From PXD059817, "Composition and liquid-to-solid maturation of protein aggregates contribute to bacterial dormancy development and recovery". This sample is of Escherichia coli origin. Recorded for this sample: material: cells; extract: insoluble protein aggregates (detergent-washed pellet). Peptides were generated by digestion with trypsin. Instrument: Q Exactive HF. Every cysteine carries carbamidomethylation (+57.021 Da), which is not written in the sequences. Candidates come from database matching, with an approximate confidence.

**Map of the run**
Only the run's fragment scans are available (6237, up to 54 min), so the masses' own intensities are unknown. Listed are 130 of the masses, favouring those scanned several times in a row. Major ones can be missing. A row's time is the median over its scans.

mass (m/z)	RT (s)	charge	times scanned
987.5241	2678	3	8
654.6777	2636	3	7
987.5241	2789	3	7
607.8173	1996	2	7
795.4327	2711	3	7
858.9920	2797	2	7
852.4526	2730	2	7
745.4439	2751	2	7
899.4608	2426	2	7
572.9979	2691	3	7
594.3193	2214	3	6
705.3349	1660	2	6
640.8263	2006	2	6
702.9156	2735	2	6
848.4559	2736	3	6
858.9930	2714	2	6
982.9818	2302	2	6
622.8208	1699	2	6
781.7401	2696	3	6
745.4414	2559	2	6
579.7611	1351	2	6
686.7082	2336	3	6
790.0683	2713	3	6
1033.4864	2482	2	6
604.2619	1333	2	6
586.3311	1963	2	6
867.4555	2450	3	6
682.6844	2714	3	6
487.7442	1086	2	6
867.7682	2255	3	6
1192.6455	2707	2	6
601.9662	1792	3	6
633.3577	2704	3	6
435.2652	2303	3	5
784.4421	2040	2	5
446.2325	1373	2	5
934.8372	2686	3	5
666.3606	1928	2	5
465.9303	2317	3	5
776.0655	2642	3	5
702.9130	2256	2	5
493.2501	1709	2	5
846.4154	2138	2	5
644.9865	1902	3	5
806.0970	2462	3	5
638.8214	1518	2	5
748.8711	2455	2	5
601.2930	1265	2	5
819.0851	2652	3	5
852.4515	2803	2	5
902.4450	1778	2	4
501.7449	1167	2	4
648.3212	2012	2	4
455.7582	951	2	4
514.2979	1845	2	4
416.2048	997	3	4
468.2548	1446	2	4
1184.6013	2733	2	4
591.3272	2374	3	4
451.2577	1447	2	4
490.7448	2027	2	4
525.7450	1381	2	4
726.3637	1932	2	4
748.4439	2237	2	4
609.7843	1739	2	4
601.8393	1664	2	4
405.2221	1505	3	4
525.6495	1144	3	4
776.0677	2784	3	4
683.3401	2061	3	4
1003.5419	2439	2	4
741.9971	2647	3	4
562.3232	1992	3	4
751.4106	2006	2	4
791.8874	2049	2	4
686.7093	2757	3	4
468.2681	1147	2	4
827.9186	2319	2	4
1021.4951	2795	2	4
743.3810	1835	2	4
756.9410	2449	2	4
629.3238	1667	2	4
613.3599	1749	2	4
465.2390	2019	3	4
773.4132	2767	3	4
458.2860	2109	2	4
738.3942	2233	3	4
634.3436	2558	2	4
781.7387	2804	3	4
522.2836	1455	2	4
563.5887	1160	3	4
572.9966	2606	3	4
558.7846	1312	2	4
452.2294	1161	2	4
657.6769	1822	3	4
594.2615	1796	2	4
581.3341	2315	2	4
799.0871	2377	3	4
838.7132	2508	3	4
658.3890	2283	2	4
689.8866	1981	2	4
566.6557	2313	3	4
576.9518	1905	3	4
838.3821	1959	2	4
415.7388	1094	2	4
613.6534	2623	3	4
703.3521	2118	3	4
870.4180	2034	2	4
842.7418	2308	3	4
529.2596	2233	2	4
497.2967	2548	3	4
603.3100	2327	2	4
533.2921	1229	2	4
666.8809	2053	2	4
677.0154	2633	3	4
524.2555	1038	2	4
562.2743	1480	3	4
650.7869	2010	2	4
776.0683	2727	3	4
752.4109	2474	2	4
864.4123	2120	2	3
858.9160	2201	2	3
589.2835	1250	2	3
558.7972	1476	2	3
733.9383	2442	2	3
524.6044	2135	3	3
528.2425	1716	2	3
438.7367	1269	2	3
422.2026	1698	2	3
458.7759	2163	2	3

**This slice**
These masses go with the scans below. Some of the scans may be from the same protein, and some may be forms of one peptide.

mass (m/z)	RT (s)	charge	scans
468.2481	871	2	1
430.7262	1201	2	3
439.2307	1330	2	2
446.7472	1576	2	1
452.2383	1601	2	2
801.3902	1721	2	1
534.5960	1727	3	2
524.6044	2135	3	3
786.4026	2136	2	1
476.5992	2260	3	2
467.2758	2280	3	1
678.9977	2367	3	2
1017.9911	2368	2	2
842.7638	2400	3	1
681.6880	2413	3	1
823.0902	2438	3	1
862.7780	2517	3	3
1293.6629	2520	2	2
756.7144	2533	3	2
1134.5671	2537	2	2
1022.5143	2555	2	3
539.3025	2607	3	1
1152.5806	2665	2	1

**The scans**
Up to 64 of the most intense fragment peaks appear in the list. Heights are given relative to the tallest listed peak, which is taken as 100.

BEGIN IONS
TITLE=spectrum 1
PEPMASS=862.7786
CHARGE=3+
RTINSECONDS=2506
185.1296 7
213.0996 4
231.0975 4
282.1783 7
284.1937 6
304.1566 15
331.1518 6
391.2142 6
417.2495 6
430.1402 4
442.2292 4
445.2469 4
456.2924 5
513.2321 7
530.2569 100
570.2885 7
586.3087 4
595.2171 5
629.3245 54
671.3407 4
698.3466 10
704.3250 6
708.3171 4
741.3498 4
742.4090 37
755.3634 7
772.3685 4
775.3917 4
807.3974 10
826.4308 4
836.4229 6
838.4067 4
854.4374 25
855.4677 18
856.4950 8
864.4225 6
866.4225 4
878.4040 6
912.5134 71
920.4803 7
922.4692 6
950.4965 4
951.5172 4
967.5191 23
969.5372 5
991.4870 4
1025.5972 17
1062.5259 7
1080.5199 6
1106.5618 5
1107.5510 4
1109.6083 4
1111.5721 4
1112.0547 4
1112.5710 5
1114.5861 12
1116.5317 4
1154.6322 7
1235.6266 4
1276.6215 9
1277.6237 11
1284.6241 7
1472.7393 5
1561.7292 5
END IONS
Leading candidate: LAEQGAQGVIFGCTEIGLLVPEER
Confidence: 99%
Other candidates: -
Peak labels: y4 = 530.2569 | y8 = 912.5134 | y5 = 629.3245 | y6 = 742.4090 | b9 = 854.4374 | b10 = 967.5191 | y9 = 1025.5972 | b11 = 1114.5861 | b7 = 698.3466 | b6 = 570.2885 | y4-NH3 = 513.2321 | y10 = 1154.6322 | b8 = 755.3634 | b2 = 185.1296 | int. GVIF = 417.2495 | b9-H2O = 836.4229 | y13 = 1472.7393 | b15 = 1561.7292 | b10-NH3 = 950.4965 | b4 = 442.2292 | int. TE = 231.0975

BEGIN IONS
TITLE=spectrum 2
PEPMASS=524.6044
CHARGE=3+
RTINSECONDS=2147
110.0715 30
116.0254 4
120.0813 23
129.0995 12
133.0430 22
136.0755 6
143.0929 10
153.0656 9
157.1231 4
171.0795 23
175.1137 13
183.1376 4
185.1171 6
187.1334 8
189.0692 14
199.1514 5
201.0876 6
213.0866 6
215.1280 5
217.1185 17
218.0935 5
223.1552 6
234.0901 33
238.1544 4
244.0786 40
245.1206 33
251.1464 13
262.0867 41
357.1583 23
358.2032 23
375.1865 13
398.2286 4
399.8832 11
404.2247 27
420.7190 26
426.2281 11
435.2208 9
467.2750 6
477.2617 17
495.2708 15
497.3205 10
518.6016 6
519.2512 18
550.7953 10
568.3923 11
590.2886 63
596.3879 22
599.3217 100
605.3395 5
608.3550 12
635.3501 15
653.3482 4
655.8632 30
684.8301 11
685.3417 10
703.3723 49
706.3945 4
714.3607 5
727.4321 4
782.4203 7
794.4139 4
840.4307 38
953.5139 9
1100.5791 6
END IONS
Leading candidate: CTLPFLHIADATGR
Confidence: 99%
Other candidates: -
Peak labels: y11 2+ = 599.3217 | y6 = 590.2886 | y7 = 703.3723 | b2 = 262.0867 | y8 = 840.4307 | a2 = 234.0901 | y12 2+ = 655.8632 | Imm-H = 110.0715 | y4 = 404.2247 | y8 2+ = 420.7190 | Imm-F = 120.0813 | b3-H2O = 357.1583 | a1 = 133.0430 | y5 = 519.2512 | y9 2+ = 477.2617 | int. PFLH = 495.2708 | int. PFLHI = 608.3550 | y11 3+ = 399.8832 | y10 2+ = 550.7953 | y9 = 953.5139 | b7 2+ = 435.2208 | y10 = 1100.5791 | precursor-H2O 3+ = 518.6016 | b6-H2O = 714.3607 | y13 2+ = 706.3945

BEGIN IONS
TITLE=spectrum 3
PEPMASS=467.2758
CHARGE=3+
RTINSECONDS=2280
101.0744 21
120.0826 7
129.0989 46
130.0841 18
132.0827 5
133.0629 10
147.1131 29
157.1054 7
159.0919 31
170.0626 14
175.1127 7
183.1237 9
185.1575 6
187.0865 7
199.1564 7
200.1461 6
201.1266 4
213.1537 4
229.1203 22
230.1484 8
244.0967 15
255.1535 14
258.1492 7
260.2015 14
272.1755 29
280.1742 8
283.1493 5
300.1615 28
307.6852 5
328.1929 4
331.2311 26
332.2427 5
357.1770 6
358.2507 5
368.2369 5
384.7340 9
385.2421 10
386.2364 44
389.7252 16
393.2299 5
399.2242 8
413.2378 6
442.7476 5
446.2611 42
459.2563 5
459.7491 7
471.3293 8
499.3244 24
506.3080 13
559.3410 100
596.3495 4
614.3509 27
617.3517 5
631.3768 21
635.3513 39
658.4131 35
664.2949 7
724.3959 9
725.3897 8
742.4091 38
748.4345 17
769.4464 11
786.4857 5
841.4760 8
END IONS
Leading candidate: KTGVLDQVLDALK
Confidence: 99%
Other candidates: -
Peak labels: y5 = 559.3410 | b4 = 386.2364 | y4 = 446.2611 | b7 = 742.4091 | y6 = 658.4131 | y1 = 147.1131 | b6 = 614.3509 | y3 = 331.2311 | b5 = 499.3244 | int. LD = 229.1203 | y1-NH3 = 130.0841 | y2 = 260.2015 | y7-NH3 = 769.4464 | b7-H2O = 724.3959 | y7-H2O 2+ = 384.7340 | int. VLDA = 399.2242 | y5 2+ = 280.1742 | a5 = 471.3293 | b2 = 230.1484 | b7-NH3 = 725.3897 | b8 = 841.4760 | int. LDQ = 357.1770 | int. LDAL = 413.2378 | y8-NH3 2+ = 442.7476 | y7 = 786.4857 | b6-H2O = 596.3495

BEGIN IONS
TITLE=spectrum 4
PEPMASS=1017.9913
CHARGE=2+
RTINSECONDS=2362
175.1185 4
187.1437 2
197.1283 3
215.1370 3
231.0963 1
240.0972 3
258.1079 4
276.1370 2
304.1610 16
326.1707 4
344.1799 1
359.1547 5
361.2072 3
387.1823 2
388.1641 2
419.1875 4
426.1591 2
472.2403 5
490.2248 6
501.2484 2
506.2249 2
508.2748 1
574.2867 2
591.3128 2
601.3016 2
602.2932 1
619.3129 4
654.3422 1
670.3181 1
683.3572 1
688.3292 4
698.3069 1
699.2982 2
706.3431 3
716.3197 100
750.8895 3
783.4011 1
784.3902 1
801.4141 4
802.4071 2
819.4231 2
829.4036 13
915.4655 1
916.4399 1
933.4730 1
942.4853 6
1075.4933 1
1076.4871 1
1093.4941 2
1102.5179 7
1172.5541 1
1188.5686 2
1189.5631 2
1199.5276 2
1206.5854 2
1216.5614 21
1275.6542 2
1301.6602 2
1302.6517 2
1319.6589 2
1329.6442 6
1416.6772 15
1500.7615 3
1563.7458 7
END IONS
Leading candidate: LTEQFSINCLIPEADER
Confidence: 99%
Other candidates: -
Peak labels: y6 = 716.3197 | y10 = 1216.5614 | y2 = 304.1610 | y12 = 1416.6772 | y7 = 829.4036 | y9 = 1102.5179 | y13 = 1563.7458 | y11 = 1329.6442 | y4 = 490.2248 | y8 = 942.4853 | b4 = 472.2403 | int. TEQ = 359.1547 | int. EQ = 258.1079 | b5 = 619.3129 | b6-H2O = 688.3292 | b7-H2O = 801.4141 | b3-H2O = 326.1707 | y1 = 175.1185 | y3 = 419.1875 | b2 = 215.1370 | b6 = 706.3431 | b2-H2O = 197.1283 | int. EQ-H2O = 240.0972 | b10-NH3 = 1189.5631 | int. TEQF = 506.2249 | b10 = 1206.5854 | b10-H2O = 1188.5686 | b11 = 1319.6589 | b7 = 819.4231 | int. INC = 388.1641 | b9 = 1093.4941 | y10-NH3 = 1199.5276 | a5 = 591.3128 | b5-H2O = 601.3016 | int. INCL = 501.2484 | b11-H2O = 1301.6602 | y6-NH3 = 699.2982 | a2 = 187.1437 | y6-H2O = 698.3069 | int. TE = 231.0963 | b9-H2O iso1 = 1076.4871 | b8 = 933.4730 | b3 = 344.1799 | b9-H2O = 1075.4933 | b8-NH3 = 916.4399

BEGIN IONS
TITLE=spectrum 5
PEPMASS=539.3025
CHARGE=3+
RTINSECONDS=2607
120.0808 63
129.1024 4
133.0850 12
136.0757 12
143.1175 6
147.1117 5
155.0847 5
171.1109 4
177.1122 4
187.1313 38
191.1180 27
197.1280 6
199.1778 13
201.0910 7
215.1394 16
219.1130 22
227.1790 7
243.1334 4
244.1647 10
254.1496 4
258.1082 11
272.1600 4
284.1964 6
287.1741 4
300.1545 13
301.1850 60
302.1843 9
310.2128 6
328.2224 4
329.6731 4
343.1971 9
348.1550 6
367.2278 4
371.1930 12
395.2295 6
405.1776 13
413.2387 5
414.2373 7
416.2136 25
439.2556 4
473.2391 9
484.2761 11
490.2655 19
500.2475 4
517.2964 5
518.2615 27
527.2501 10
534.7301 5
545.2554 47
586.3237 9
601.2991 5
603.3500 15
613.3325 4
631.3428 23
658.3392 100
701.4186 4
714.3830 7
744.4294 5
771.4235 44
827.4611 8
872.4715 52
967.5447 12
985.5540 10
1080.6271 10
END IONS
Leading candidate: FAEGILLTLIEDGPK
Confidence: 99%
Other candidates: -
Peak labels: y6 = 658.3392 | Imm-F = 120.0808 | y3 = 301.1850 | y8 = 872.4715 | y5 = 545.2554 | y7 = 771.4235 | a2 = 191.1180 | b5 = 518.2615 | y4 = 416.2136 | b6 = 631.3428 | b2 = 219.1130 | a5 = 490.2655 | int. LT = 215.1394 | a6 = 603.3500 | b4 = 405.1776 | int. EGI = 300.1545 | int. AEGI = 371.1930 | y9-H2O = 967.5447 | y9-H2O 2+ = 484.2761 | int. AEG = 258.1082 | y10-H2O = 1080.6271 | y2 = 244.1647 | y5-H2O = 527.2501 | y9 = 985.5540 | b8-H2O = 827.4611 | b3 = 348.1550 | int. LT-H2O = 197.1280 | int. LLT-H2O = 310.2128 | int. GI-CO = 143.1175 | int. GIL = 284.1964 | b7 = 744.4294 | y1 = 147.1117 | int. EGIL = 413.2387 | int. GI = 171.1109 | b6-H2O = 613.3325 | y6 2+ = 329.6731 | y1-H2O = 129.1024 | int. LLT = 328.2224 | int. IE = 243.1334 | b5-H2O = 500.2475

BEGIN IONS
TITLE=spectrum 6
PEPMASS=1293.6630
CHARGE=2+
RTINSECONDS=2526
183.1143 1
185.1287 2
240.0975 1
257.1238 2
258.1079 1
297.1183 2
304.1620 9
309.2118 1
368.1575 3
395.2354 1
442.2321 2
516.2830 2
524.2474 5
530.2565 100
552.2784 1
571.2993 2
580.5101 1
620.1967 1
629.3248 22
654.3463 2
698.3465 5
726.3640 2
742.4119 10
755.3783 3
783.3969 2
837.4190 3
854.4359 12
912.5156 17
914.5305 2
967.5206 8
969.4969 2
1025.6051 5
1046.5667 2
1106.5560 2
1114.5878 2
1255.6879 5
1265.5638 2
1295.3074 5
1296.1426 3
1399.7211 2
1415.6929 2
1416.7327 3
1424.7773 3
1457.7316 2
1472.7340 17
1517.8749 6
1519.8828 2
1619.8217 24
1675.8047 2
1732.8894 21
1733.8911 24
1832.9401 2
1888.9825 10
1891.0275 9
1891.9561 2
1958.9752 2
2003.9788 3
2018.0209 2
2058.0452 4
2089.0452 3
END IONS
Same neutral mass as scan 1, at another charge and at about the same time. The peaks in common include scan 1's b10, b11, y4, y5, y6, y8, y9 and y13.
Leading candidate: LAEQGAQGVIFGCTEIGLLVPEER
Confidence: 99%
Other candidates: -
Peak labels: y4 = 530.2565 | y15 iso1 = 1733.8911 | y14 = 1619.8217 | y5 = 629.3248 | y15 = 1732.8894 | y13 = 1472.7340 | y8 = 912.5156 | b9 = 854.4359 | y6 = 742.4119 | y17 = 1888.9825 | y2 = 304.1620 | b10 = 967.5206 | b7 = 698.3465 | y11 = 1255.6879 | y9 = 1025.6051 | b9-NH3 = 837.4190 | b11 = 1114.5878 | b4 = 442.2321 | b2 = 185.1287 | int. QGA = 257.1238 | b6-H2O = 552.2784 | int. EQ-H2O = 240.0975 | int. EQ = 258.1079

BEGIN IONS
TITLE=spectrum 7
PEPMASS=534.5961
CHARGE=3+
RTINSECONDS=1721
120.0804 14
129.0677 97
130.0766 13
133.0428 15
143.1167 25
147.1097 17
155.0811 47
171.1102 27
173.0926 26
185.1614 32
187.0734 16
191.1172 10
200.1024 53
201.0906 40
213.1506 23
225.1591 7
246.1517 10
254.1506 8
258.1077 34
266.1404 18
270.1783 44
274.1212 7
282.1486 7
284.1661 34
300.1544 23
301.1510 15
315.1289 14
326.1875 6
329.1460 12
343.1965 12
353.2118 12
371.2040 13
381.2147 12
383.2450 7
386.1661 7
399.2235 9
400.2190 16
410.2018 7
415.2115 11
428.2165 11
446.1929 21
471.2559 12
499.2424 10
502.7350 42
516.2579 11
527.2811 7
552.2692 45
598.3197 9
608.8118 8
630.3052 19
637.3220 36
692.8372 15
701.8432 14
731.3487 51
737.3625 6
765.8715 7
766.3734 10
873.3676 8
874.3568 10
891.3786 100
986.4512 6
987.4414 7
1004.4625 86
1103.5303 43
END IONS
Leading candidate: AGAEGIVLCTNTMHK
Confidence: 99%
Other candidates: -
Peak labels: y7 = 891.3786 | b2 = 129.0677 | y8 = 1004.4625 | b3 = 200.1024 | y6 = 731.3487 | y9 2+ = 552.2692 | int. GIV = 270.1783 | y9 = 1103.5303 | y8 2+ = 502.7350 | y11 2+ = 637.3220 | int. GAE = 258.1077 | int. EGI = 300.1544 | y7 2+ = 446.1929 | y5 = 630.3052 | Imm-C(cam) = 133.0428 | a4 = 301.1510 | y12-H2O 2+ = 692.8372 | int. GAEG = 315.1289 | y12 2+ = 701.8432 | b4 = 329.1460 | y4 = 516.2579 | y3 = 415.2115 | y14 2+ iso1 = 766.3734 | y7-NH3 = 874.3568 | b7 = 598.3197 | int. EGIV = 399.2235 | y7-H2O = 873.3676 | y10 2+ = 608.8118 | b5 = 386.1661 | y14 2+ = 765.8715 | y8-NH3 = 987.4414 | int. LC = 274.1212 | y8-H2O = 986.4512 | y13 2+ = 737.3625

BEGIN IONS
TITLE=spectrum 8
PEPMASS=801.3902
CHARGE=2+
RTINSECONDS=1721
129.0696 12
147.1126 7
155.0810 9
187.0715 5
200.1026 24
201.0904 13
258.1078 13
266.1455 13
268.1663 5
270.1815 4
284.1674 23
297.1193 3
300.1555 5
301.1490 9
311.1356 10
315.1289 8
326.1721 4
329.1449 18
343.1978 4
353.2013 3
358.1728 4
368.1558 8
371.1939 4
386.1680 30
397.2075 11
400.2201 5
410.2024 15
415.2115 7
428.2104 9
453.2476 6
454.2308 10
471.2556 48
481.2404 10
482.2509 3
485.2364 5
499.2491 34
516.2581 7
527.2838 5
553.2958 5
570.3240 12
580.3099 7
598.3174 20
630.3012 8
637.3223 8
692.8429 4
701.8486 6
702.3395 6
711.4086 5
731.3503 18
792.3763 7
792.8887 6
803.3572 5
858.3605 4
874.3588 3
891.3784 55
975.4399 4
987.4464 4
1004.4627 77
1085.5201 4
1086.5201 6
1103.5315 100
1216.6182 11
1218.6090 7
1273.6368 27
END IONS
Same neutral mass as scan 7, in a different charge state and at about the same time. Recurring here: scan 7's y4, y5, y6, y7, y8, y9, y11 2+ and y12 2+.
Leading candidate: AGAEGIVLCTNTMHK
Confidence: 99%
Other candidates: -
Peak labels: y9 = 1103.5315 | y8 = 1004.4627 | y7 = 891.3784 | a6 = 471.2556 | b6 = 499.2491 | b5 = 386.1680 | y11 = 1273.6368 | b3 = 200.1026 | y2 = 284.1674 | b7 = 598.3174 | y6 = 731.3503 | b4 = 329.1449 | int. GAE = 258.1078 | a7 = 570.3240 | y10 = 1216.6182 | b4-H2O = 311.1356 | b6-H2O = 481.2404 | a4 = 301.1490 | b5-H2O = 368.1558 | int. GAEG = 315.1289 | y5 = 630.3012 | y11 2+ = 637.3223 | y4 = 516.2581 | y1 = 147.1126 | b7-H2O = 580.3099 | y3 = 415.2115 | y12 2+ = 701.8486 | b11 = 1086.5201 | b8 = 711.4086 | int. EGI = 300.1555 | int. EG = 187.0715 | int. GIV = 270.1815 | a5 = 358.1728 | y9-H2O = 1085.5201 | int. AEGI = 371.1939 | y12-H2O 2+ = 692.8429 | y7-NH3 = 874.3588

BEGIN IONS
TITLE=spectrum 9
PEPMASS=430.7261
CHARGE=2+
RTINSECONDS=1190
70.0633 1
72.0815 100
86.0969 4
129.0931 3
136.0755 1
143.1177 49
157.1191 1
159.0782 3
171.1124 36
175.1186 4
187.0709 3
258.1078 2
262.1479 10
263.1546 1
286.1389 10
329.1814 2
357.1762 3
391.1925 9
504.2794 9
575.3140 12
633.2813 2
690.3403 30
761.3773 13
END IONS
Leading candidate: VADAIESR
Confidence: 99%
Other candidates: -
Peak labels: Imm-V = 72.0815 | a2 = 143.1177 | b2 = 171.1124 | y6 = 690.3403 | y7 = 761.3773 | y5 = 575.3140 | b3 = 286.1389 | y2 = 262.1479 | y3 = 391.1925 | y4 = 504.2794 | Imm-L/I = 86.0969 | y1 = 175.1186 | int. AD = 187.0709 | b4 = 357.1762 | int. ADA = 258.1078 | a4 = 329.1814

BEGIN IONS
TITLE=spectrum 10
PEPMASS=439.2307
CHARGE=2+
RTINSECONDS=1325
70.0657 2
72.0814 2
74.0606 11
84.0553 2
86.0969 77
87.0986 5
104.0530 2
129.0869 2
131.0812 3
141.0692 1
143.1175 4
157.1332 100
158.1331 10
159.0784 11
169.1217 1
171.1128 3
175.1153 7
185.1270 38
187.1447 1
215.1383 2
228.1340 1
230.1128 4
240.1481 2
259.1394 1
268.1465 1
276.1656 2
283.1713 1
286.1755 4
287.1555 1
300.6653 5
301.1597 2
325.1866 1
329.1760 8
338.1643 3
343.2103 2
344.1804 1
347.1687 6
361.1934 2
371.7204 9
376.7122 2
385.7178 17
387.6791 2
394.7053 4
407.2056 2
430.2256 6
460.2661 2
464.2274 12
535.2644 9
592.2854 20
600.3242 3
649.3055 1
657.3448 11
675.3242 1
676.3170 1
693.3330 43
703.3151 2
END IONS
Leading candidate: AITGAGMTR
Confidence: 99%
Other candidates: -
Peak labels: a2 = 157.1332 | Imm-L/I = 86.0969 | y7 = 693.3330 | b2 = 185.1270 | y6 = 592.2854 | y4 = 464.2274 | Imm-T = 74.0606 | y5 = 535.2644 | precursor-H2O 2+ = 430.2256 | y7 2+ = 347.1687 | Imm-L/I iso1 = 87.0986 | int. TGA = 230.1128 | b3 = 286.1755 | y8-H2O 2+ = 394.7053 | y7-H2O 2+ = 338.1643 | Imm-M = 104.0530 | int. IT = 215.1383 | y2 = 276.1656 | y3 = 407.2056 | y2-NH3 = 259.1394 | b4-H2O = 325.1866 | y7-H2O = 675.3242 | int. IT-CO = 187.1447

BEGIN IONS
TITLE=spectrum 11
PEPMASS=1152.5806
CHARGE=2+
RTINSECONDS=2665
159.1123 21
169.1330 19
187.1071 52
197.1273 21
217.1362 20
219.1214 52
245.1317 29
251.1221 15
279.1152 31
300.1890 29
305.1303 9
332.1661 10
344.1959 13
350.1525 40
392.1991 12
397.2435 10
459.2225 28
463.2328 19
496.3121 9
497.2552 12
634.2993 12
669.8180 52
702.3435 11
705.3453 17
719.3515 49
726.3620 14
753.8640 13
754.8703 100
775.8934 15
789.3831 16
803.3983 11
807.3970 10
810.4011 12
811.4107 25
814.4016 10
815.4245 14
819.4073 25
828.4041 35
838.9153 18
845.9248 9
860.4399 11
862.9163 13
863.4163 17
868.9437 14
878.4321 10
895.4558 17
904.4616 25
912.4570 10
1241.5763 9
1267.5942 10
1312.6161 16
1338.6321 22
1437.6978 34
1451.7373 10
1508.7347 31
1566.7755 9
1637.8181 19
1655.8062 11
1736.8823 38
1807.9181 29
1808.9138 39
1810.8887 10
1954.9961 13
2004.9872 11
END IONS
Leading candidate: SVLPVFDTAAIHAEDAVAFMLS
Confidence: 90%
Other candidates: -
Peak labels: b2 = 187.1071 | int. AFM = 350.1525 | b18 iso1 = 1808.9138 | b17 = 1736.8823 | b18 = 1807.9181 | b3 = 300.1890 | int. PVFD = 459.2225 | b18 2+ = 904.4616 | b16 2+ = 819.4073 | a2 = 159.1123 | b16 = 1637.8181 | int. AFML = 463.2328 | b18-H2O 2+ = 895.4558 | b17 2+ = 868.9437 | int. PVF = 344.1959 | b19 = 1954.9961 | int. FML = 392.1991 | b16-H2O 2+ = 810.4011 | b14 = 1451.7373 | y3-H2O = 332.1661 | b4 = 397.2435 | b15 = 1566.7755 | b5 = 496.3121

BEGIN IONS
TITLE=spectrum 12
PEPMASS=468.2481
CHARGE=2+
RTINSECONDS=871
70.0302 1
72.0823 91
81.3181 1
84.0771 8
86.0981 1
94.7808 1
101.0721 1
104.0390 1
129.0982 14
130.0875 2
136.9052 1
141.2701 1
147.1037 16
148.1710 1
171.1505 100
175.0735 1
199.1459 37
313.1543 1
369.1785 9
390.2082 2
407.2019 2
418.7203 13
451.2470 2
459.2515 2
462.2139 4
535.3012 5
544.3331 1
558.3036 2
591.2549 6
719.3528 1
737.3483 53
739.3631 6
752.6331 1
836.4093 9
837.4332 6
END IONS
Leading candidate: VVSDKMEK
Confidence: 75%
Other candidates: -
Peak labels: a2 = 171.1505 | Imm-V = 72.0823 | y6 = 737.3483 | b2 = 199.1459 | y7 2+ = 418.7203 | y7 = 836.4093 | y6 2+ = 369.1785 | y4 = 535.3012 | precursor-H2O 2+ = 459.2515 | y3 = 407.2019 | y1-NH3 = 130.0875 | y6-H2O = 719.3528

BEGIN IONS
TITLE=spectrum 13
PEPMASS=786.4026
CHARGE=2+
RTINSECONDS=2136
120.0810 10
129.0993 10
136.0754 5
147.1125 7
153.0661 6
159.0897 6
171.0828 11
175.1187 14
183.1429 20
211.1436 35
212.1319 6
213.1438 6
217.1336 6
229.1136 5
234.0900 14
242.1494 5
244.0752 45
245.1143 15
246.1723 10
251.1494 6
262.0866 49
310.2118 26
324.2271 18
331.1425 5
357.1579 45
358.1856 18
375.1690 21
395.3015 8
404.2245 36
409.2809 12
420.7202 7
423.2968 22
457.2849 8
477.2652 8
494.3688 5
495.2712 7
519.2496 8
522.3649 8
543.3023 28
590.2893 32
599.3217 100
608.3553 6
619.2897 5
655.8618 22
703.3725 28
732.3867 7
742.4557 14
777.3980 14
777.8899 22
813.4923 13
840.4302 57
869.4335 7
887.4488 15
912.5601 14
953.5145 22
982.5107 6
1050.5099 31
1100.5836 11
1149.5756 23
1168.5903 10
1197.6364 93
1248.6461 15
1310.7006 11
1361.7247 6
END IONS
The same neutral mass as scan 2, in a different charge state and at about the same time. Shared peaks include that scan's y7, y8, y8 2+, y9, y9 2+, y10, y11 2+ and y12 2+.
Leading candidate: CTLPFLHIADATGR
Confidence: 99%
Other candidates: -
Peak labels: y11 2+ = 599.3217 | y11 = 1197.6364 | y8 = 840.4302 | b2 = 262.0866 | b2-H2O = 244.0752 | b3-H2O = 357.1579 | y4 = 404.2245 | int. LP = 211.1436 | y6 = 590.2893 | y7 = 703.3725 | y12 2+ = 655.8618 | y9 = 953.5145 | precursor-NH3 2+ = 777.8899 | b3 = 375.1690 | y1 = 175.1187 | a2 = 234.0900 | precursor-H2O 2+ = 777.3980 | y10 = 1100.5836 | Imm-F = 120.0810 | b10 = 1168.5903 | y9 2+ = 477.2652 | y5 = 519.2496 | y8 2+ = 420.7202 | b7 = 869.4335 | int. PFLH = 495.2712 | int. PFLHI = 608.3553 | b8 = 982.5107 | int. LH = 251.1494 | b5 = 619.2897

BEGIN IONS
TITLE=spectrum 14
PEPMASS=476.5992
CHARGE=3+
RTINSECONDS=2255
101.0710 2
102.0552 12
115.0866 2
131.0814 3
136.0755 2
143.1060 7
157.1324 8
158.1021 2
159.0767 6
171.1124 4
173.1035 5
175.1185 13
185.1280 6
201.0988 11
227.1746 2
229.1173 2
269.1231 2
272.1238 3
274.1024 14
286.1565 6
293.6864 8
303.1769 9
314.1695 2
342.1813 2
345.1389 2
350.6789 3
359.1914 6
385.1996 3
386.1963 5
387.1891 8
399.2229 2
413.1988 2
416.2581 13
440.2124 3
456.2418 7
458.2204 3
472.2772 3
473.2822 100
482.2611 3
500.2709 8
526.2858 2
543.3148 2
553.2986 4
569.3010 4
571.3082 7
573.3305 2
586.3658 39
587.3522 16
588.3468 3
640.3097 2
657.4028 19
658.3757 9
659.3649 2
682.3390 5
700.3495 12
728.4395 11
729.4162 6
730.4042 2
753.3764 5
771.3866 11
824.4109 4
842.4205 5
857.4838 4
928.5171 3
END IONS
Leading candidate: TGDILAEAALGLQR
Confidence: 99%
Other candidates: -
Peak labels: y4 = 473.2822 | y5 = 586.3658 | y6 = 657.4028 | b3 = 274.1024 | y1 = 175.1185 | y3 = 416.2581 | b7 = 700.3495 | Imm-E = 102.0552 | b8 = 771.3866 | y7 = 728.4395 | y2 = 303.1769 | y5 2+ = 293.6864 | b4 = 387.1891 | int. LA-CO = 157.1324 | b5 = 500.2709 | b6 = 571.3082 | a4 = 359.1914 | b2 = 159.0767 | int. LA = 185.1280 | b7-H2O = 682.3390 | b8-H2O = 753.3764 | b9 = 842.4205 | int. LG = 171.1124 | b6-H2O = 553.2986 | b9-H2O = 824.4109 | y8 = 857.4838 | int. AEA = 272.1238 | a2 = 131.0814 | a5 = 472.2772 | b5-H2O = 482.2611 | y9 = 928.5171 | int. LAE = 314.1695 | Imm-Q = 101.0710 | int. IL = 227.1746 | int. DI = 229.1173 | int. GDIL = 399.2229 | a6 = 543.3148

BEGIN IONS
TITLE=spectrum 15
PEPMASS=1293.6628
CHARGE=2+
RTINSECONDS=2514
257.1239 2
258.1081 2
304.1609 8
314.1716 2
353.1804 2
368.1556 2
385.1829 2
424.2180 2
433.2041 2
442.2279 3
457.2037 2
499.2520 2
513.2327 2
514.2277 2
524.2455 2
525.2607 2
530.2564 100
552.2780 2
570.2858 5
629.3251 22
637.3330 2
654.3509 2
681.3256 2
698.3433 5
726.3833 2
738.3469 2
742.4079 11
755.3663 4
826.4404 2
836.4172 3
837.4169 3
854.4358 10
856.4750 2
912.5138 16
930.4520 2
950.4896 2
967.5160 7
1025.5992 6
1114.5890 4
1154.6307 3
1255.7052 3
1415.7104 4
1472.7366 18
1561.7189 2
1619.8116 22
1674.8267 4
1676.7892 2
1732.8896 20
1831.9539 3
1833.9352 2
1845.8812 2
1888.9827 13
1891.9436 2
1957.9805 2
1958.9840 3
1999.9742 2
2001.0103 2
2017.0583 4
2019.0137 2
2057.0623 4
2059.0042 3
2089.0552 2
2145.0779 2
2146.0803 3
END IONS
Same precursor as scan 6 and at about the same time. The peaks in common include scan 6's y6, y8, y9, y11, y13, y14, y15 and y17.
Leading candidate: LAEQGAQGVIFGCTEIGLLVPEER
Confidence: 99%
Other candidates: -
Peak labels: y4 = 530.2564 | y14 = 1619.8116 | y5 = 629.3251 | y15 = 1732.8896 | y13 = 1472.7366 | y8 = 912.5138 | y17 = 1888.9827 | y6 = 742.4079 | b9 = 854.4358 | y2 = 304.1609 | b10 = 967.5160 | y9 = 1025.5992 | b7 = 698.3433 | b6 = 570.2858 | b8 = 755.3663 | y18 = 2017.0583 | b11 = 1114.5890 | y12 = 1415.7104 | b20 = 2057.0623 | b16 = 1674.8267 | y11 = 1255.7052 | y20 iso1 = 2146.0803 | b9-NH3 = 837.4169 | b9-H2O = 836.4172 | y16 = 1831.9539 | b19 iso1 = 1958.9840 | b4 = 442.2279 | y10 = 1154.6307 | b10-NH3 = 950.4896 | int. QGA = 257.1239 | int. EQ = 258.1081 | y20 = 2145.0779 | b5 = 499.2520 | b6-H2O = 552.2780 | b4-H2O = 424.2180 | b15 = 1561.7189 | int. QGAQ = 385.1829 | a9 = 826.4404 | b8-NH3 = 738.3469 | y4-NH3 = 513.2327 | b19 = 1957.9805 | b3 = 314.1716 | y3 = 433.2041 | b7-NH3 = 681.3256

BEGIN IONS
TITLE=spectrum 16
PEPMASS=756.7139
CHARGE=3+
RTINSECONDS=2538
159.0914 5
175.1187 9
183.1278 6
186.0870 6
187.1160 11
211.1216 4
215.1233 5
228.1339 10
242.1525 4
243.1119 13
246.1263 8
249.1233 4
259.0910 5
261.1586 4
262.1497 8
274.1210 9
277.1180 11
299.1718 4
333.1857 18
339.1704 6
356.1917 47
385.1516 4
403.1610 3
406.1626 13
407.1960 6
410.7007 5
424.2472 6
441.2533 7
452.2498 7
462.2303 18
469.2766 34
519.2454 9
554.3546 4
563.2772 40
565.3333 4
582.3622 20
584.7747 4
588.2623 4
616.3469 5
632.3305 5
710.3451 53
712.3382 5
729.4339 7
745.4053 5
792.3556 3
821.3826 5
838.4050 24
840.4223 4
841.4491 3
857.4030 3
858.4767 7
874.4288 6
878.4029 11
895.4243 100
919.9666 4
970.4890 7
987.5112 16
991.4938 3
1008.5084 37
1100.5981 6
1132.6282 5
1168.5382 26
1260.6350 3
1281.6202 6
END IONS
Leading candidate: INQIIFEELCLGQFTEASR
Confidence: 99%
Other candidates: -
Peak labels: y8 = 895.4243 | y6 = 710.3451 | b3 = 356.1917 | y5 = 563.2772 | y9 = 1008.5084 | b4 = 469.2766 | y10 = 1168.5382 | y7 = 838.4050 | b5 = 582.3622 | y3 = 333.1857 | y4 = 462.2303 | b8 = 987.5112 | int. FEE = 406.1626 | y8-NH3 = 878.4029 | int. FE = 277.1180 | b2 = 228.1339 | int. IFEE = 519.2454 | int. LC = 274.1210 | y1 = 175.1187 | y2 = 262.1497 | int. LC-CO = 246.1263 | b4-NH3 = 452.2498 | b7 = 858.4767 | b8-NH3 = 970.4890 | b6 = 729.4339 | b9 = 1100.5981 | int. GQ = 186.0870 | y11 = 1281.6202 | y7-H2O 2+ = 410.7007 | int. EE = 259.0910 | y7-NH3 = 821.3826 | int. FT = 249.1233 | int. ELC-H2O = 385.1516 | b5-NH3 = 565.3333 | y10 2+ = 584.7747 | int. LGQ = 299.1718 | int. IF = 261.1586 | b7-NH3 = 841.4491 | b10 = 1260.6350 | int. ELC = 403.1610

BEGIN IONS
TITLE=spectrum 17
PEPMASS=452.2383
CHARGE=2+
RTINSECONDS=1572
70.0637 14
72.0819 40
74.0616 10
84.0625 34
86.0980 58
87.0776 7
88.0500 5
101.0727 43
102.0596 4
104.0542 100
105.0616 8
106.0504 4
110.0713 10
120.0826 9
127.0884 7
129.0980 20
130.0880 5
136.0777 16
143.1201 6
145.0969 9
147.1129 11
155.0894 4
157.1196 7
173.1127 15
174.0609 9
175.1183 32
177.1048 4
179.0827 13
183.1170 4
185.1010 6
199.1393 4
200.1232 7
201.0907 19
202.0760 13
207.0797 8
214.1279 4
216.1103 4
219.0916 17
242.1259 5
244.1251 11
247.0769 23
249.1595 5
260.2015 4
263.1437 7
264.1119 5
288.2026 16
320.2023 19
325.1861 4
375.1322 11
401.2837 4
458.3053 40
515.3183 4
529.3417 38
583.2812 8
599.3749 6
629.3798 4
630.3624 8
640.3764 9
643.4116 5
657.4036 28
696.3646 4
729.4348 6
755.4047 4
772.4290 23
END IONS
Leading candidate: MDQAGIIR
Confidence: 99%
Other candidates: -
Peak labels: Imm-M = 104.0542 | Imm-L/I = 86.0980 | y4 = 458.3053 | y5 = 529.3417 | y1 = 175.1183 | y6 = 657.4036 | b2 = 247.0769 | y7 = 772.4290 | y2 = 288.2026 | b3 = 375.1322 | y6-NH3 = 640.3764 | y3 = 401.2837 | y7-NH3 = 755.4047

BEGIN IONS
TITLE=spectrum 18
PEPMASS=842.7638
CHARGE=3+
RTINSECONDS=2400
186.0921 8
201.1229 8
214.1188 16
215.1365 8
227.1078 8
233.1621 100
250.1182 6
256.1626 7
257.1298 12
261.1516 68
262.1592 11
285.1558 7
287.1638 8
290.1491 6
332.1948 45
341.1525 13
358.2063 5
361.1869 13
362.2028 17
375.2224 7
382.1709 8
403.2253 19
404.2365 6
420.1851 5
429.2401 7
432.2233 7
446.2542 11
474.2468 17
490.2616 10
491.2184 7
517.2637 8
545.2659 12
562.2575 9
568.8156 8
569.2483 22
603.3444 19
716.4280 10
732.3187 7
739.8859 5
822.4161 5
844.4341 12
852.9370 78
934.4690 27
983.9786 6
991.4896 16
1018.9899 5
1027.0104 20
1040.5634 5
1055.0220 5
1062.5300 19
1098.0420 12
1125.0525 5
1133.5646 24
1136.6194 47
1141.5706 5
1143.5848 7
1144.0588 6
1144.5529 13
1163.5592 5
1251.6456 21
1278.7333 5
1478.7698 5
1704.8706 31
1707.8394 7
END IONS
Leading candidate: FIAAAANYPENIDPWHILQTGGK
Confidence: 99%
Other candidates: -
Peak labels: a2 = 233.1621 | y15 2+ = 852.9370 | y3 = 261.1516 | y10 = 1136.6194 | b3 = 332.1948 | y15 = 1704.8706 | y16 2+ = 934.4690 | b20 2+ = 1133.5646 | y11 = 1251.6456 | y18 2+ = 1027.0104 | y19 2+ = 1062.5300 | y6 = 603.3444 | y4 = 362.2028 | int. AAA = 214.1188 | y17 2+ = 991.4896 | y20 2+ = 1098.0420 | y7 = 716.4280 | y5 = 490.2616 | y10 2+ = 568.8156 | int. IAA = 256.1626 | int. AAAA = 285.1558 | int. AANY = 420.1851 | b8 = 822.4161 | b20-NH3 2+ = 1125.0525 | y13 = 1478.7698 | y13 2+ = 739.8859

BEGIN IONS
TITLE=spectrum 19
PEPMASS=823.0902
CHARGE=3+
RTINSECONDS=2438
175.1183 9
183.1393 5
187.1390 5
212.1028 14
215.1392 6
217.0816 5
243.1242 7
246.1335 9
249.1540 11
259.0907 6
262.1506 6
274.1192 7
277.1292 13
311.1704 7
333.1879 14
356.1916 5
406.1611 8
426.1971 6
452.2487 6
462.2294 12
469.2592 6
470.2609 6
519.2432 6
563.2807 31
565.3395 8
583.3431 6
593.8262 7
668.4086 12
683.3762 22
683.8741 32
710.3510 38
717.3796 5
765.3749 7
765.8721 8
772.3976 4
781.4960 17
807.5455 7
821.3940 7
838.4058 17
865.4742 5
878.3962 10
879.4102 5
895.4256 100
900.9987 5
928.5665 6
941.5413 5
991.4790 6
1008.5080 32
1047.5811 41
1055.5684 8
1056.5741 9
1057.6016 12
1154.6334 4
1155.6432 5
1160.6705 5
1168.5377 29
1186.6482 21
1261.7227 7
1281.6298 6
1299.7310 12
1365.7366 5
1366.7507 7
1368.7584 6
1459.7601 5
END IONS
Relative to scan 16, the neutral mass is about 199.13 Da heavier. Recurring here: scan 16's y4, y5, y6, y7, y8, y9, y10 and y11. Shifted by that mass: that scan's b4 to 668.4086 (b6 here), b5 to 781.4960 (b7 here), b6 to 928.5665 (b8 here), b7 to 1057.6016 (b9 here), b8 to 1186.6482 (b10 here).
Leading candidate: AKINQIIFEELCLGQFTEASR
Confidence: 99%
Other candidates: -
Peak labels: y8 = 895.4256 | y6 = 710.3510 | y9 = 1008.5080 | y5 = 563.2807 | y10 = 1168.5377 | b10 = 1186.6482 | b7 = 781.4960 | y7 = 838.4058 | y3 = 333.1879 | y4 = 462.2294 | b9 = 1057.6016 | b6 = 668.4086 | b11 = 1299.7310 | y8-NH3 = 878.3962 | y1 = 175.1183 | int. FEE = 406.1611 | b10 2+ = 593.8262 | int. LC = 274.1192 | y2 = 262.1506 | y11 = 1281.6298 | int. IFEE = 519.2432 | y9-NH3 = 991.4790 | b8 = 928.5665 | int. EE = 259.0907 | int. INQ = 356.1916 | b12 = 1459.7601

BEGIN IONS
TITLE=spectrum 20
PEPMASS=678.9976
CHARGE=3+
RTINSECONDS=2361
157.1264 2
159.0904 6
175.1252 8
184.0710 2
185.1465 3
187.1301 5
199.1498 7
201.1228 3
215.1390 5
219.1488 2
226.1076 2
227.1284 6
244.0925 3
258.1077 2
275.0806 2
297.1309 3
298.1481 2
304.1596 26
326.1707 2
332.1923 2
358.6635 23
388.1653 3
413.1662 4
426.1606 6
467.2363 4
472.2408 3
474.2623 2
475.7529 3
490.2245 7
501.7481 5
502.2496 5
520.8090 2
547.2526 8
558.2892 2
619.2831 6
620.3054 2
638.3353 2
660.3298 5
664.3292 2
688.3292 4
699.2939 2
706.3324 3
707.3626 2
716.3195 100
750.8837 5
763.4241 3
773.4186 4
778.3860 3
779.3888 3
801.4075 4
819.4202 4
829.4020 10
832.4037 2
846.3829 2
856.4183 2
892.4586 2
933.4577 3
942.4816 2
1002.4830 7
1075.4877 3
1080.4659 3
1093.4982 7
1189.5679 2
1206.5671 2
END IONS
The same neutral mass as scan 4, at another charge and at about the same time. Shared peaks include scan 4's b8, b9, b10, y2, y4, y6, y7 and y8.
Leading candidate: LTEQFSINCLIPEADER
Confidence: 99%
Other candidates: -
Peak labels: y6 = 716.3195 | y2 = 304.1596 | y6 2+ = 358.6635 | y7 = 829.4020 | b9 = 1093.4982 | y4 = 490.2245 | b2 = 215.1390 | b7 = 819.4202 | b6-H2O = 688.3292 | b7-H2O = 801.4075 | int. PEAD = 413.1662 | b4 = 472.2408 | b9-H2O = 1075.4877 | b6 = 706.3324 | b8 = 933.4577 | int. SI = 201.1228 | int. INC = 388.1653 | int. NC = 275.0806 | b3-H2O = 326.1707 | y8 = 942.4816 | b10 = 1206.5671 | y6-NH3 = 699.2939 | int. EQ = 258.1077 | b10-NH3 = 1189.5679

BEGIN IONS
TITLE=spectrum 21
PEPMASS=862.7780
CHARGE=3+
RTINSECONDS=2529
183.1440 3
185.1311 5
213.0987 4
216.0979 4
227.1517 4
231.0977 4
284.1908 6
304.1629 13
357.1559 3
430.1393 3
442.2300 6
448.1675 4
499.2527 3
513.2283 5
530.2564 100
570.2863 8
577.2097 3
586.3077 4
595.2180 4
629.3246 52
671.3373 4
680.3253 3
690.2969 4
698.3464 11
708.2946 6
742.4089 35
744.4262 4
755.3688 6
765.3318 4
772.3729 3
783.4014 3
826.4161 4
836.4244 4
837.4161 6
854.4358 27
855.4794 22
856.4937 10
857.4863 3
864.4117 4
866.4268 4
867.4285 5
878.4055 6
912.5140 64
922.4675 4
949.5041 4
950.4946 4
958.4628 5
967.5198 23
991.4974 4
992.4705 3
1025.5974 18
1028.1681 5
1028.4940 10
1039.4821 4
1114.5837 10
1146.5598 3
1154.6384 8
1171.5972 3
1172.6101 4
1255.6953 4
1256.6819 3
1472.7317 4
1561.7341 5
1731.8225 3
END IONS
The same neutral mass as scan 6, at another charge and at about the same time. Shared peaks include scan 6's y2, y4, y5, y6, y8, y9, y11 and y13.
Leading candidate: LAEQGAQGVIFGCTEIGLLVPEER
Confidence: 99%
Other candidates: -
Peak labels: y4 = 530.2564 | y8 = 912.5140 | y5 = 629.3246 | y6 = 742.4089 | b9 = 854.4358 | b10 = 967.5198 | y9 = 1025.5974 | y2 = 304.1629 | b7 = 698.3464 | b11 = 1114.5837 | b6 = 570.2863 | y10 = 1154.6384 | b4 = 442.2300 | b9-NH3 = 837.4161 | b8 = 755.3688 | b2 = 185.1311 | b15 = 1561.7341 | y4-NH3 = 513.2283 | b10-H2O = 949.5041 | b9-H2O = 836.4244 | b12 iso1 = 1172.6101 | y11 = 1255.6953 | b10-NH3 = 950.4946 | int. TE = 231.0977 | y13 = 1472.7317 | b12 = 1171.5972 | b17 = 1731.8225 | b5 = 499.2527

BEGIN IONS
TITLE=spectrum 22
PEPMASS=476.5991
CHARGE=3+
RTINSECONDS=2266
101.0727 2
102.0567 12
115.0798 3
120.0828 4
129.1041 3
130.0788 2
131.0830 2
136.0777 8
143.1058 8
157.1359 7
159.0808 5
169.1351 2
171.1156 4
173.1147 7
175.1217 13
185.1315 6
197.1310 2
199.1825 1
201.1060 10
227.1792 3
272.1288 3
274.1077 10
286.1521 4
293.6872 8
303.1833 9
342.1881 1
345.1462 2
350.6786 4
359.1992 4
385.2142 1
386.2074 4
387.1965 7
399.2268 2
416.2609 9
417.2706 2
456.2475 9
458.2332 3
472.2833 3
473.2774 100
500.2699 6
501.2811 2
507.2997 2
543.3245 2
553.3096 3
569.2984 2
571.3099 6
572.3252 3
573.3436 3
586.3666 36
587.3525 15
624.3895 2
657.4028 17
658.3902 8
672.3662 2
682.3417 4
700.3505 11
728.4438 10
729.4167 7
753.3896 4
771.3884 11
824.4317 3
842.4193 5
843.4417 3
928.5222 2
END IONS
Same precursor as scan 14 and at about the same time. Shared peaks include that scan's y1, y3, y4, y5, y5 2+, y6, y7 and y9.
Leading candidate: TGDILAEAALGLQR
Confidence: 99%
Other candidates: -
Peak labels: y4 = 473.2774 | y5 = 586.3666 | y6 = 657.4028 | y1 = 175.1217 | b8 = 771.3884 | b7 = 700.3505 | b3 = 274.1077 | y7 = 728.4438 | y3 = 416.2609 | y5 2+ = 293.6872 | b5 = 500.2699 | b6 = 571.3099 | b9 = 842.4193 | b7-H2O = 682.3417 | y2-NH3 = 286.1521 | a2 = 131.0830 | y9 = 928.5222 | int. GDIL = 399.2268

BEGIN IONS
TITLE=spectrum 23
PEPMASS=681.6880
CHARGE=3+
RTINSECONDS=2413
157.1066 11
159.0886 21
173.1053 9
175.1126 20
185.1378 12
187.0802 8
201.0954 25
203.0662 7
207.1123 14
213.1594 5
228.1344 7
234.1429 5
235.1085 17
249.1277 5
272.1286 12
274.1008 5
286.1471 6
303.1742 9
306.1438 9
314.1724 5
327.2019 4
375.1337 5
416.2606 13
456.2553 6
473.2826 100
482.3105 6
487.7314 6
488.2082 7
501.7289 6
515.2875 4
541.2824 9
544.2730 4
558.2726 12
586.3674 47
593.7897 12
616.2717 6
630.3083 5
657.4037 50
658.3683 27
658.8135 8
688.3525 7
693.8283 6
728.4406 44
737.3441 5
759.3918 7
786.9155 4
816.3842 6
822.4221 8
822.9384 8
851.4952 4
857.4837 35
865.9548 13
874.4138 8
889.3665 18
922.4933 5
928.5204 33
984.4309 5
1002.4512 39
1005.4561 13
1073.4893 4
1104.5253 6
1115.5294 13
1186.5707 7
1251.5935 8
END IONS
Relative to scan 14, the neutral mass is about 615.27 Da heavier. Shared peaks include scan 14's y2, y3, y4, y5, y6, y7, y8 and y9. Shifted by that mass: that scan's b3 to 889.3665 (b8 here), b4 to 1002.4512 (b9 here), b5 to 1115.5294 (b10 here), b6 to 1186.5707 (b11 here).
Leading candidate: GEWDKTGDILAEAALGLQR
Confidence: 99%
Other candidates: -
Peak labels: y4 = 473.2826 | y6 = 657.4037 | y5 = 586.3674 | y7 = 728.4406 | b9 = 1002.4512 | y8 = 857.4837 | y9 = 928.5204 | b8 = 889.3665 | y3 = 416.2606 | b10 = 1115.5294 | b10 2+ = 558.2726 | b11 2+ = 593.7897 | y1-H2O = 157.1066 | y2 = 303.1742 | b11 = 1186.5707 | b5 = 616.2717 | y2-NH3 = 286.1471 | y4-NH3 = 456.2553 | b9 2+ = 501.7289 | b13 2+ = 693.8283 | int. LAE = 314.1724 | int. TGD = 274.1008
Probable second peptide in the scan: YAALCDVFVMDAFGTAHR/3 at m/z 681.98, with b2 = 235.1085 | b3 = 306.1438 | y5 = 541.2824 | y6 = 688.3525 | y7 = 759.3918 | y8 = 874.4138 | y9 = 1005.4561 | y10 = 1104.5253 | y11 = 1251.5935

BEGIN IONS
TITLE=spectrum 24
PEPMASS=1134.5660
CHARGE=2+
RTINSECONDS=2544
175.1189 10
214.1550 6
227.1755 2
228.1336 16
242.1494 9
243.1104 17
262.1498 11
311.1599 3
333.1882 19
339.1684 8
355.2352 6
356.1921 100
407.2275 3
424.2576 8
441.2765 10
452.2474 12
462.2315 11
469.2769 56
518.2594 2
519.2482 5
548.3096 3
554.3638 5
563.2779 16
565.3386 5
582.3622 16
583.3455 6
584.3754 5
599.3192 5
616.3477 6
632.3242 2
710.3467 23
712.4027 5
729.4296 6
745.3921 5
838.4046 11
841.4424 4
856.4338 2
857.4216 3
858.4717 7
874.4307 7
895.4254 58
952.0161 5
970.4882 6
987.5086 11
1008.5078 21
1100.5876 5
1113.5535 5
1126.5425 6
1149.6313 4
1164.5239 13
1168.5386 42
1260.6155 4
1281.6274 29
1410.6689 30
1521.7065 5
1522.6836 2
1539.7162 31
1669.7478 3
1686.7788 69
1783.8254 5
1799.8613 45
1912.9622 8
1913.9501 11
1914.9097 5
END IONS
The same neutral mass as scan 16, at another charge and at about the same time. Shared peaks include that scan's y4, y5, y6, y7, y8, y9, y10 and y11.
Leading candidate: INQIIFEELCLGQFTEASR
Confidence: 98%
Other candidates: -
Peak labels: b3 = 356.1921 | y14 = 1686.7788 | y8 = 895.4254 | b4 = 469.2769 | y15 = 1799.8613 | y10 = 1168.5386 | y13 = 1539.7162 | y12 = 1410.6689 | y11 = 1281.6274 | y6 = 710.3467 | y9 = 1008.5078 | y3 = 333.1882 | int. NQ = 243.1104 | b2 = 228.1336 | b5 = 582.3622 | y5 = 563.2779 | b4-NH3 = 452.2474 | b8 = 987.5086 | y16 iso1 = 1913.9501 | y2 = 262.1498 | y4 = 462.2315 | y7 = 838.4046 | y1 = 175.1189 | int. QI = 242.1494 | y16 = 1912.9622 | b3-NH3 = 339.1684 | b7 = 858.4717 | b8-NH3 = 970.4882 | int. QI-CO = 214.1550 | int. QII = 355.2352 | b6 = 729.4296 | a5 = 554.3638 | int. IFEE = 519.2482 | b9 = 1100.5876 | b5-NH3 = 565.3386 | y13-H2O = 1521.7065 | b6-NH3 = 712.4027 | b7-NH3 = 841.4424 | b10 = 1260.6155 | y14-NH3 = 1669.7478 | y13-NH3 = 1522.6836 | int. II = 227.1755

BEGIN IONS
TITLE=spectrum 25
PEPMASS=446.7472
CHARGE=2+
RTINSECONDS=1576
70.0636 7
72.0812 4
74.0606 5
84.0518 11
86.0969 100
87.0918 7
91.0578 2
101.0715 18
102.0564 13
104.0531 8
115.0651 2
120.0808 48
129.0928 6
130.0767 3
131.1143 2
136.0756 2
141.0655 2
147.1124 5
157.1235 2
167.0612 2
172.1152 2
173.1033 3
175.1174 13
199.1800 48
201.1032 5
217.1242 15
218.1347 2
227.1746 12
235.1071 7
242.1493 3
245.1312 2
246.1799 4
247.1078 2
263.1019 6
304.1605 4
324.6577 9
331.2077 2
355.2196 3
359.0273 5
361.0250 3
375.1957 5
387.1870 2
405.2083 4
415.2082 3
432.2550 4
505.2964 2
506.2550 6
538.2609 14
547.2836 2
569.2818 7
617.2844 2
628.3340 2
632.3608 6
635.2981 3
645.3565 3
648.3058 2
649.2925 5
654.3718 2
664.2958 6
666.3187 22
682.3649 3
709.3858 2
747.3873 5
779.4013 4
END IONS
Leading candidate: LLQYAER
Confidence: 99%
Other candidates: -
Peak labels: Imm-L/I = 86.0969 | a2 = 199.1800 | y5 = 666.3187 | Imm-Q = 101.0715 | y4 = 538.2609 | y1 = 175.1174 | b2 = 227.1746 | y5-H2O 2+ = 324.6577 | int. YA = 235.1071 | y3 = 375.1957 | y5-NH3 = 649.2925 | y2 = 304.1605 | y6 = 779.4013 | int. LQ = 242.1493 | y5-H2O = 648.3058 | Imm-Y = 136.0756

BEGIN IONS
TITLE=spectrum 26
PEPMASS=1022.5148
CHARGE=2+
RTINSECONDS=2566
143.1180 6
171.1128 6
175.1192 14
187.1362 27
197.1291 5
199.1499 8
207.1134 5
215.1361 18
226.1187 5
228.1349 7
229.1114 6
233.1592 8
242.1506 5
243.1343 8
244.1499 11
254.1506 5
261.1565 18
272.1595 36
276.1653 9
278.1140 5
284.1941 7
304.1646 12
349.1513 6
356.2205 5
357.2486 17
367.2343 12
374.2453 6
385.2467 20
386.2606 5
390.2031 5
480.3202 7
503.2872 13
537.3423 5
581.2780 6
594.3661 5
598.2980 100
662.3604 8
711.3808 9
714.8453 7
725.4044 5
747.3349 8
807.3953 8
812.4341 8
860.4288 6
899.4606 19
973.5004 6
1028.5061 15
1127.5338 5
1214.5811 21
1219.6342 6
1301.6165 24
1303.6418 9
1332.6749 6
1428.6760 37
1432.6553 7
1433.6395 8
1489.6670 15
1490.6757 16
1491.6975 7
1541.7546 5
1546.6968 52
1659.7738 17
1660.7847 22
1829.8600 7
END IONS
Leading candidate: TIGLLGGMSWESTIPYYR
Confidence: 99%
Other candidates: -
Peak labels: y4 = 598.2980 | y13 = 1546.6968 | b3 = 272.1595 | y10 = 1301.6165 | y14 iso1 = 1660.7847 | y9 = 1214.5811 | b4 = 385.2467 | y7 = 899.4606 | b2 = 215.1361 | a4 = 357.2486 | y14 = 1659.7738 | y12 iso1 = 1490.6757 | y12 = 1489.6670 | y8 = 1028.5061 | y1 = 175.1192 | b4-H2O = 367.2343 | y5 = 711.3808 | y6 = 812.4341 | b5-H2O = 480.3202 | int. IGL = 284.1941 | y11 = 1432.6553 | int. LGG = 228.1349 | y16 = 1829.8600 | int. IG = 171.1128 | int. IG-CO = 143.1180 | y4-NH3 = 581.2780 | b7-H2O = 594.3661 | b3-H2O = 254.1506 | b8-H2O = 725.4044 | b2-H2O = 197.1291 | b6-H2O = 537.3423

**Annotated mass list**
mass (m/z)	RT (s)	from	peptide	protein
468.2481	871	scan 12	VVSDKMEK (uncertain)	rpsQ, if the peptide is right
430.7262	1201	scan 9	VADAIESR	ygeA
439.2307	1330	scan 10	AITGAGMTR	ygeA
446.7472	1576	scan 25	LLQYAER	yqhD
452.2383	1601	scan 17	MDQAGIIR	rob
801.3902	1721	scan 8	AGAEGIVLCTNTMHK	ygeA
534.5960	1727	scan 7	AGAEGIVLCTNTMHK	ygeA
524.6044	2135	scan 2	CTLPFLHIADATGR	ygeA
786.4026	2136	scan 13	CTLPFLHIADATGR	ygeA
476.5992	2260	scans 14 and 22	TGDILAEAALGLQR	ygeA
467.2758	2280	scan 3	KTGVLDQVLDALK	yqhD
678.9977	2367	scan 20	LTEQFSINCLIPEADER	ygeA
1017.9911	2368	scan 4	LTEQFSINCLIPEADER	ygeA
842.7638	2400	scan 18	FIAAAANYPENIDPWHILQTGGK	yqhD
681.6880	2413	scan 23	GEWDKTGDILAEAALGLQR	ygeA
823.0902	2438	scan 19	AKINQIIFEELCLGQFTEASR	ygeA
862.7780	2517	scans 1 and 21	LAEQGAQGVIFGCTEIGLLVPEER	ygeA
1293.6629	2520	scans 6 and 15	LAEQGAQGVIFGCTEIGLLVPEER	ygeA
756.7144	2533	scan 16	INQIIFEELCLGQFTEASR	ygeA
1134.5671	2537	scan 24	INQIIFEELCLGQFTEASR	ygeA
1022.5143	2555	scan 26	TIGLLGGMSWESTIPYYR	ygeA
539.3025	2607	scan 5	FAEGILLTLIEDGPK	yqhD
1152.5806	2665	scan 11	SVLPVFDTAAIHAEDAVAFMLS	ygeA

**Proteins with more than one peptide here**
- Scans 1, 2, 4, 6, 7, 8, 9, 10, 11, 13, 14, 15, 16, 19, 20, 21, 22, 23, 24 and 26: 12 peptides of Broad specificity amino-acid racemase YgeA (ygeA, P03813). These scans cover residues 3-20, 55-119, 138-175 and 185-230 of its 230 residues.
- Scans 3, 5, 18 and 25: 4 peptides of NADPH-dependent aldehyde reductase YqhD (yqhD, Q46856). These scans cover residues 43-55, 103-125, 216-230 and 304-310 of its 387 residues.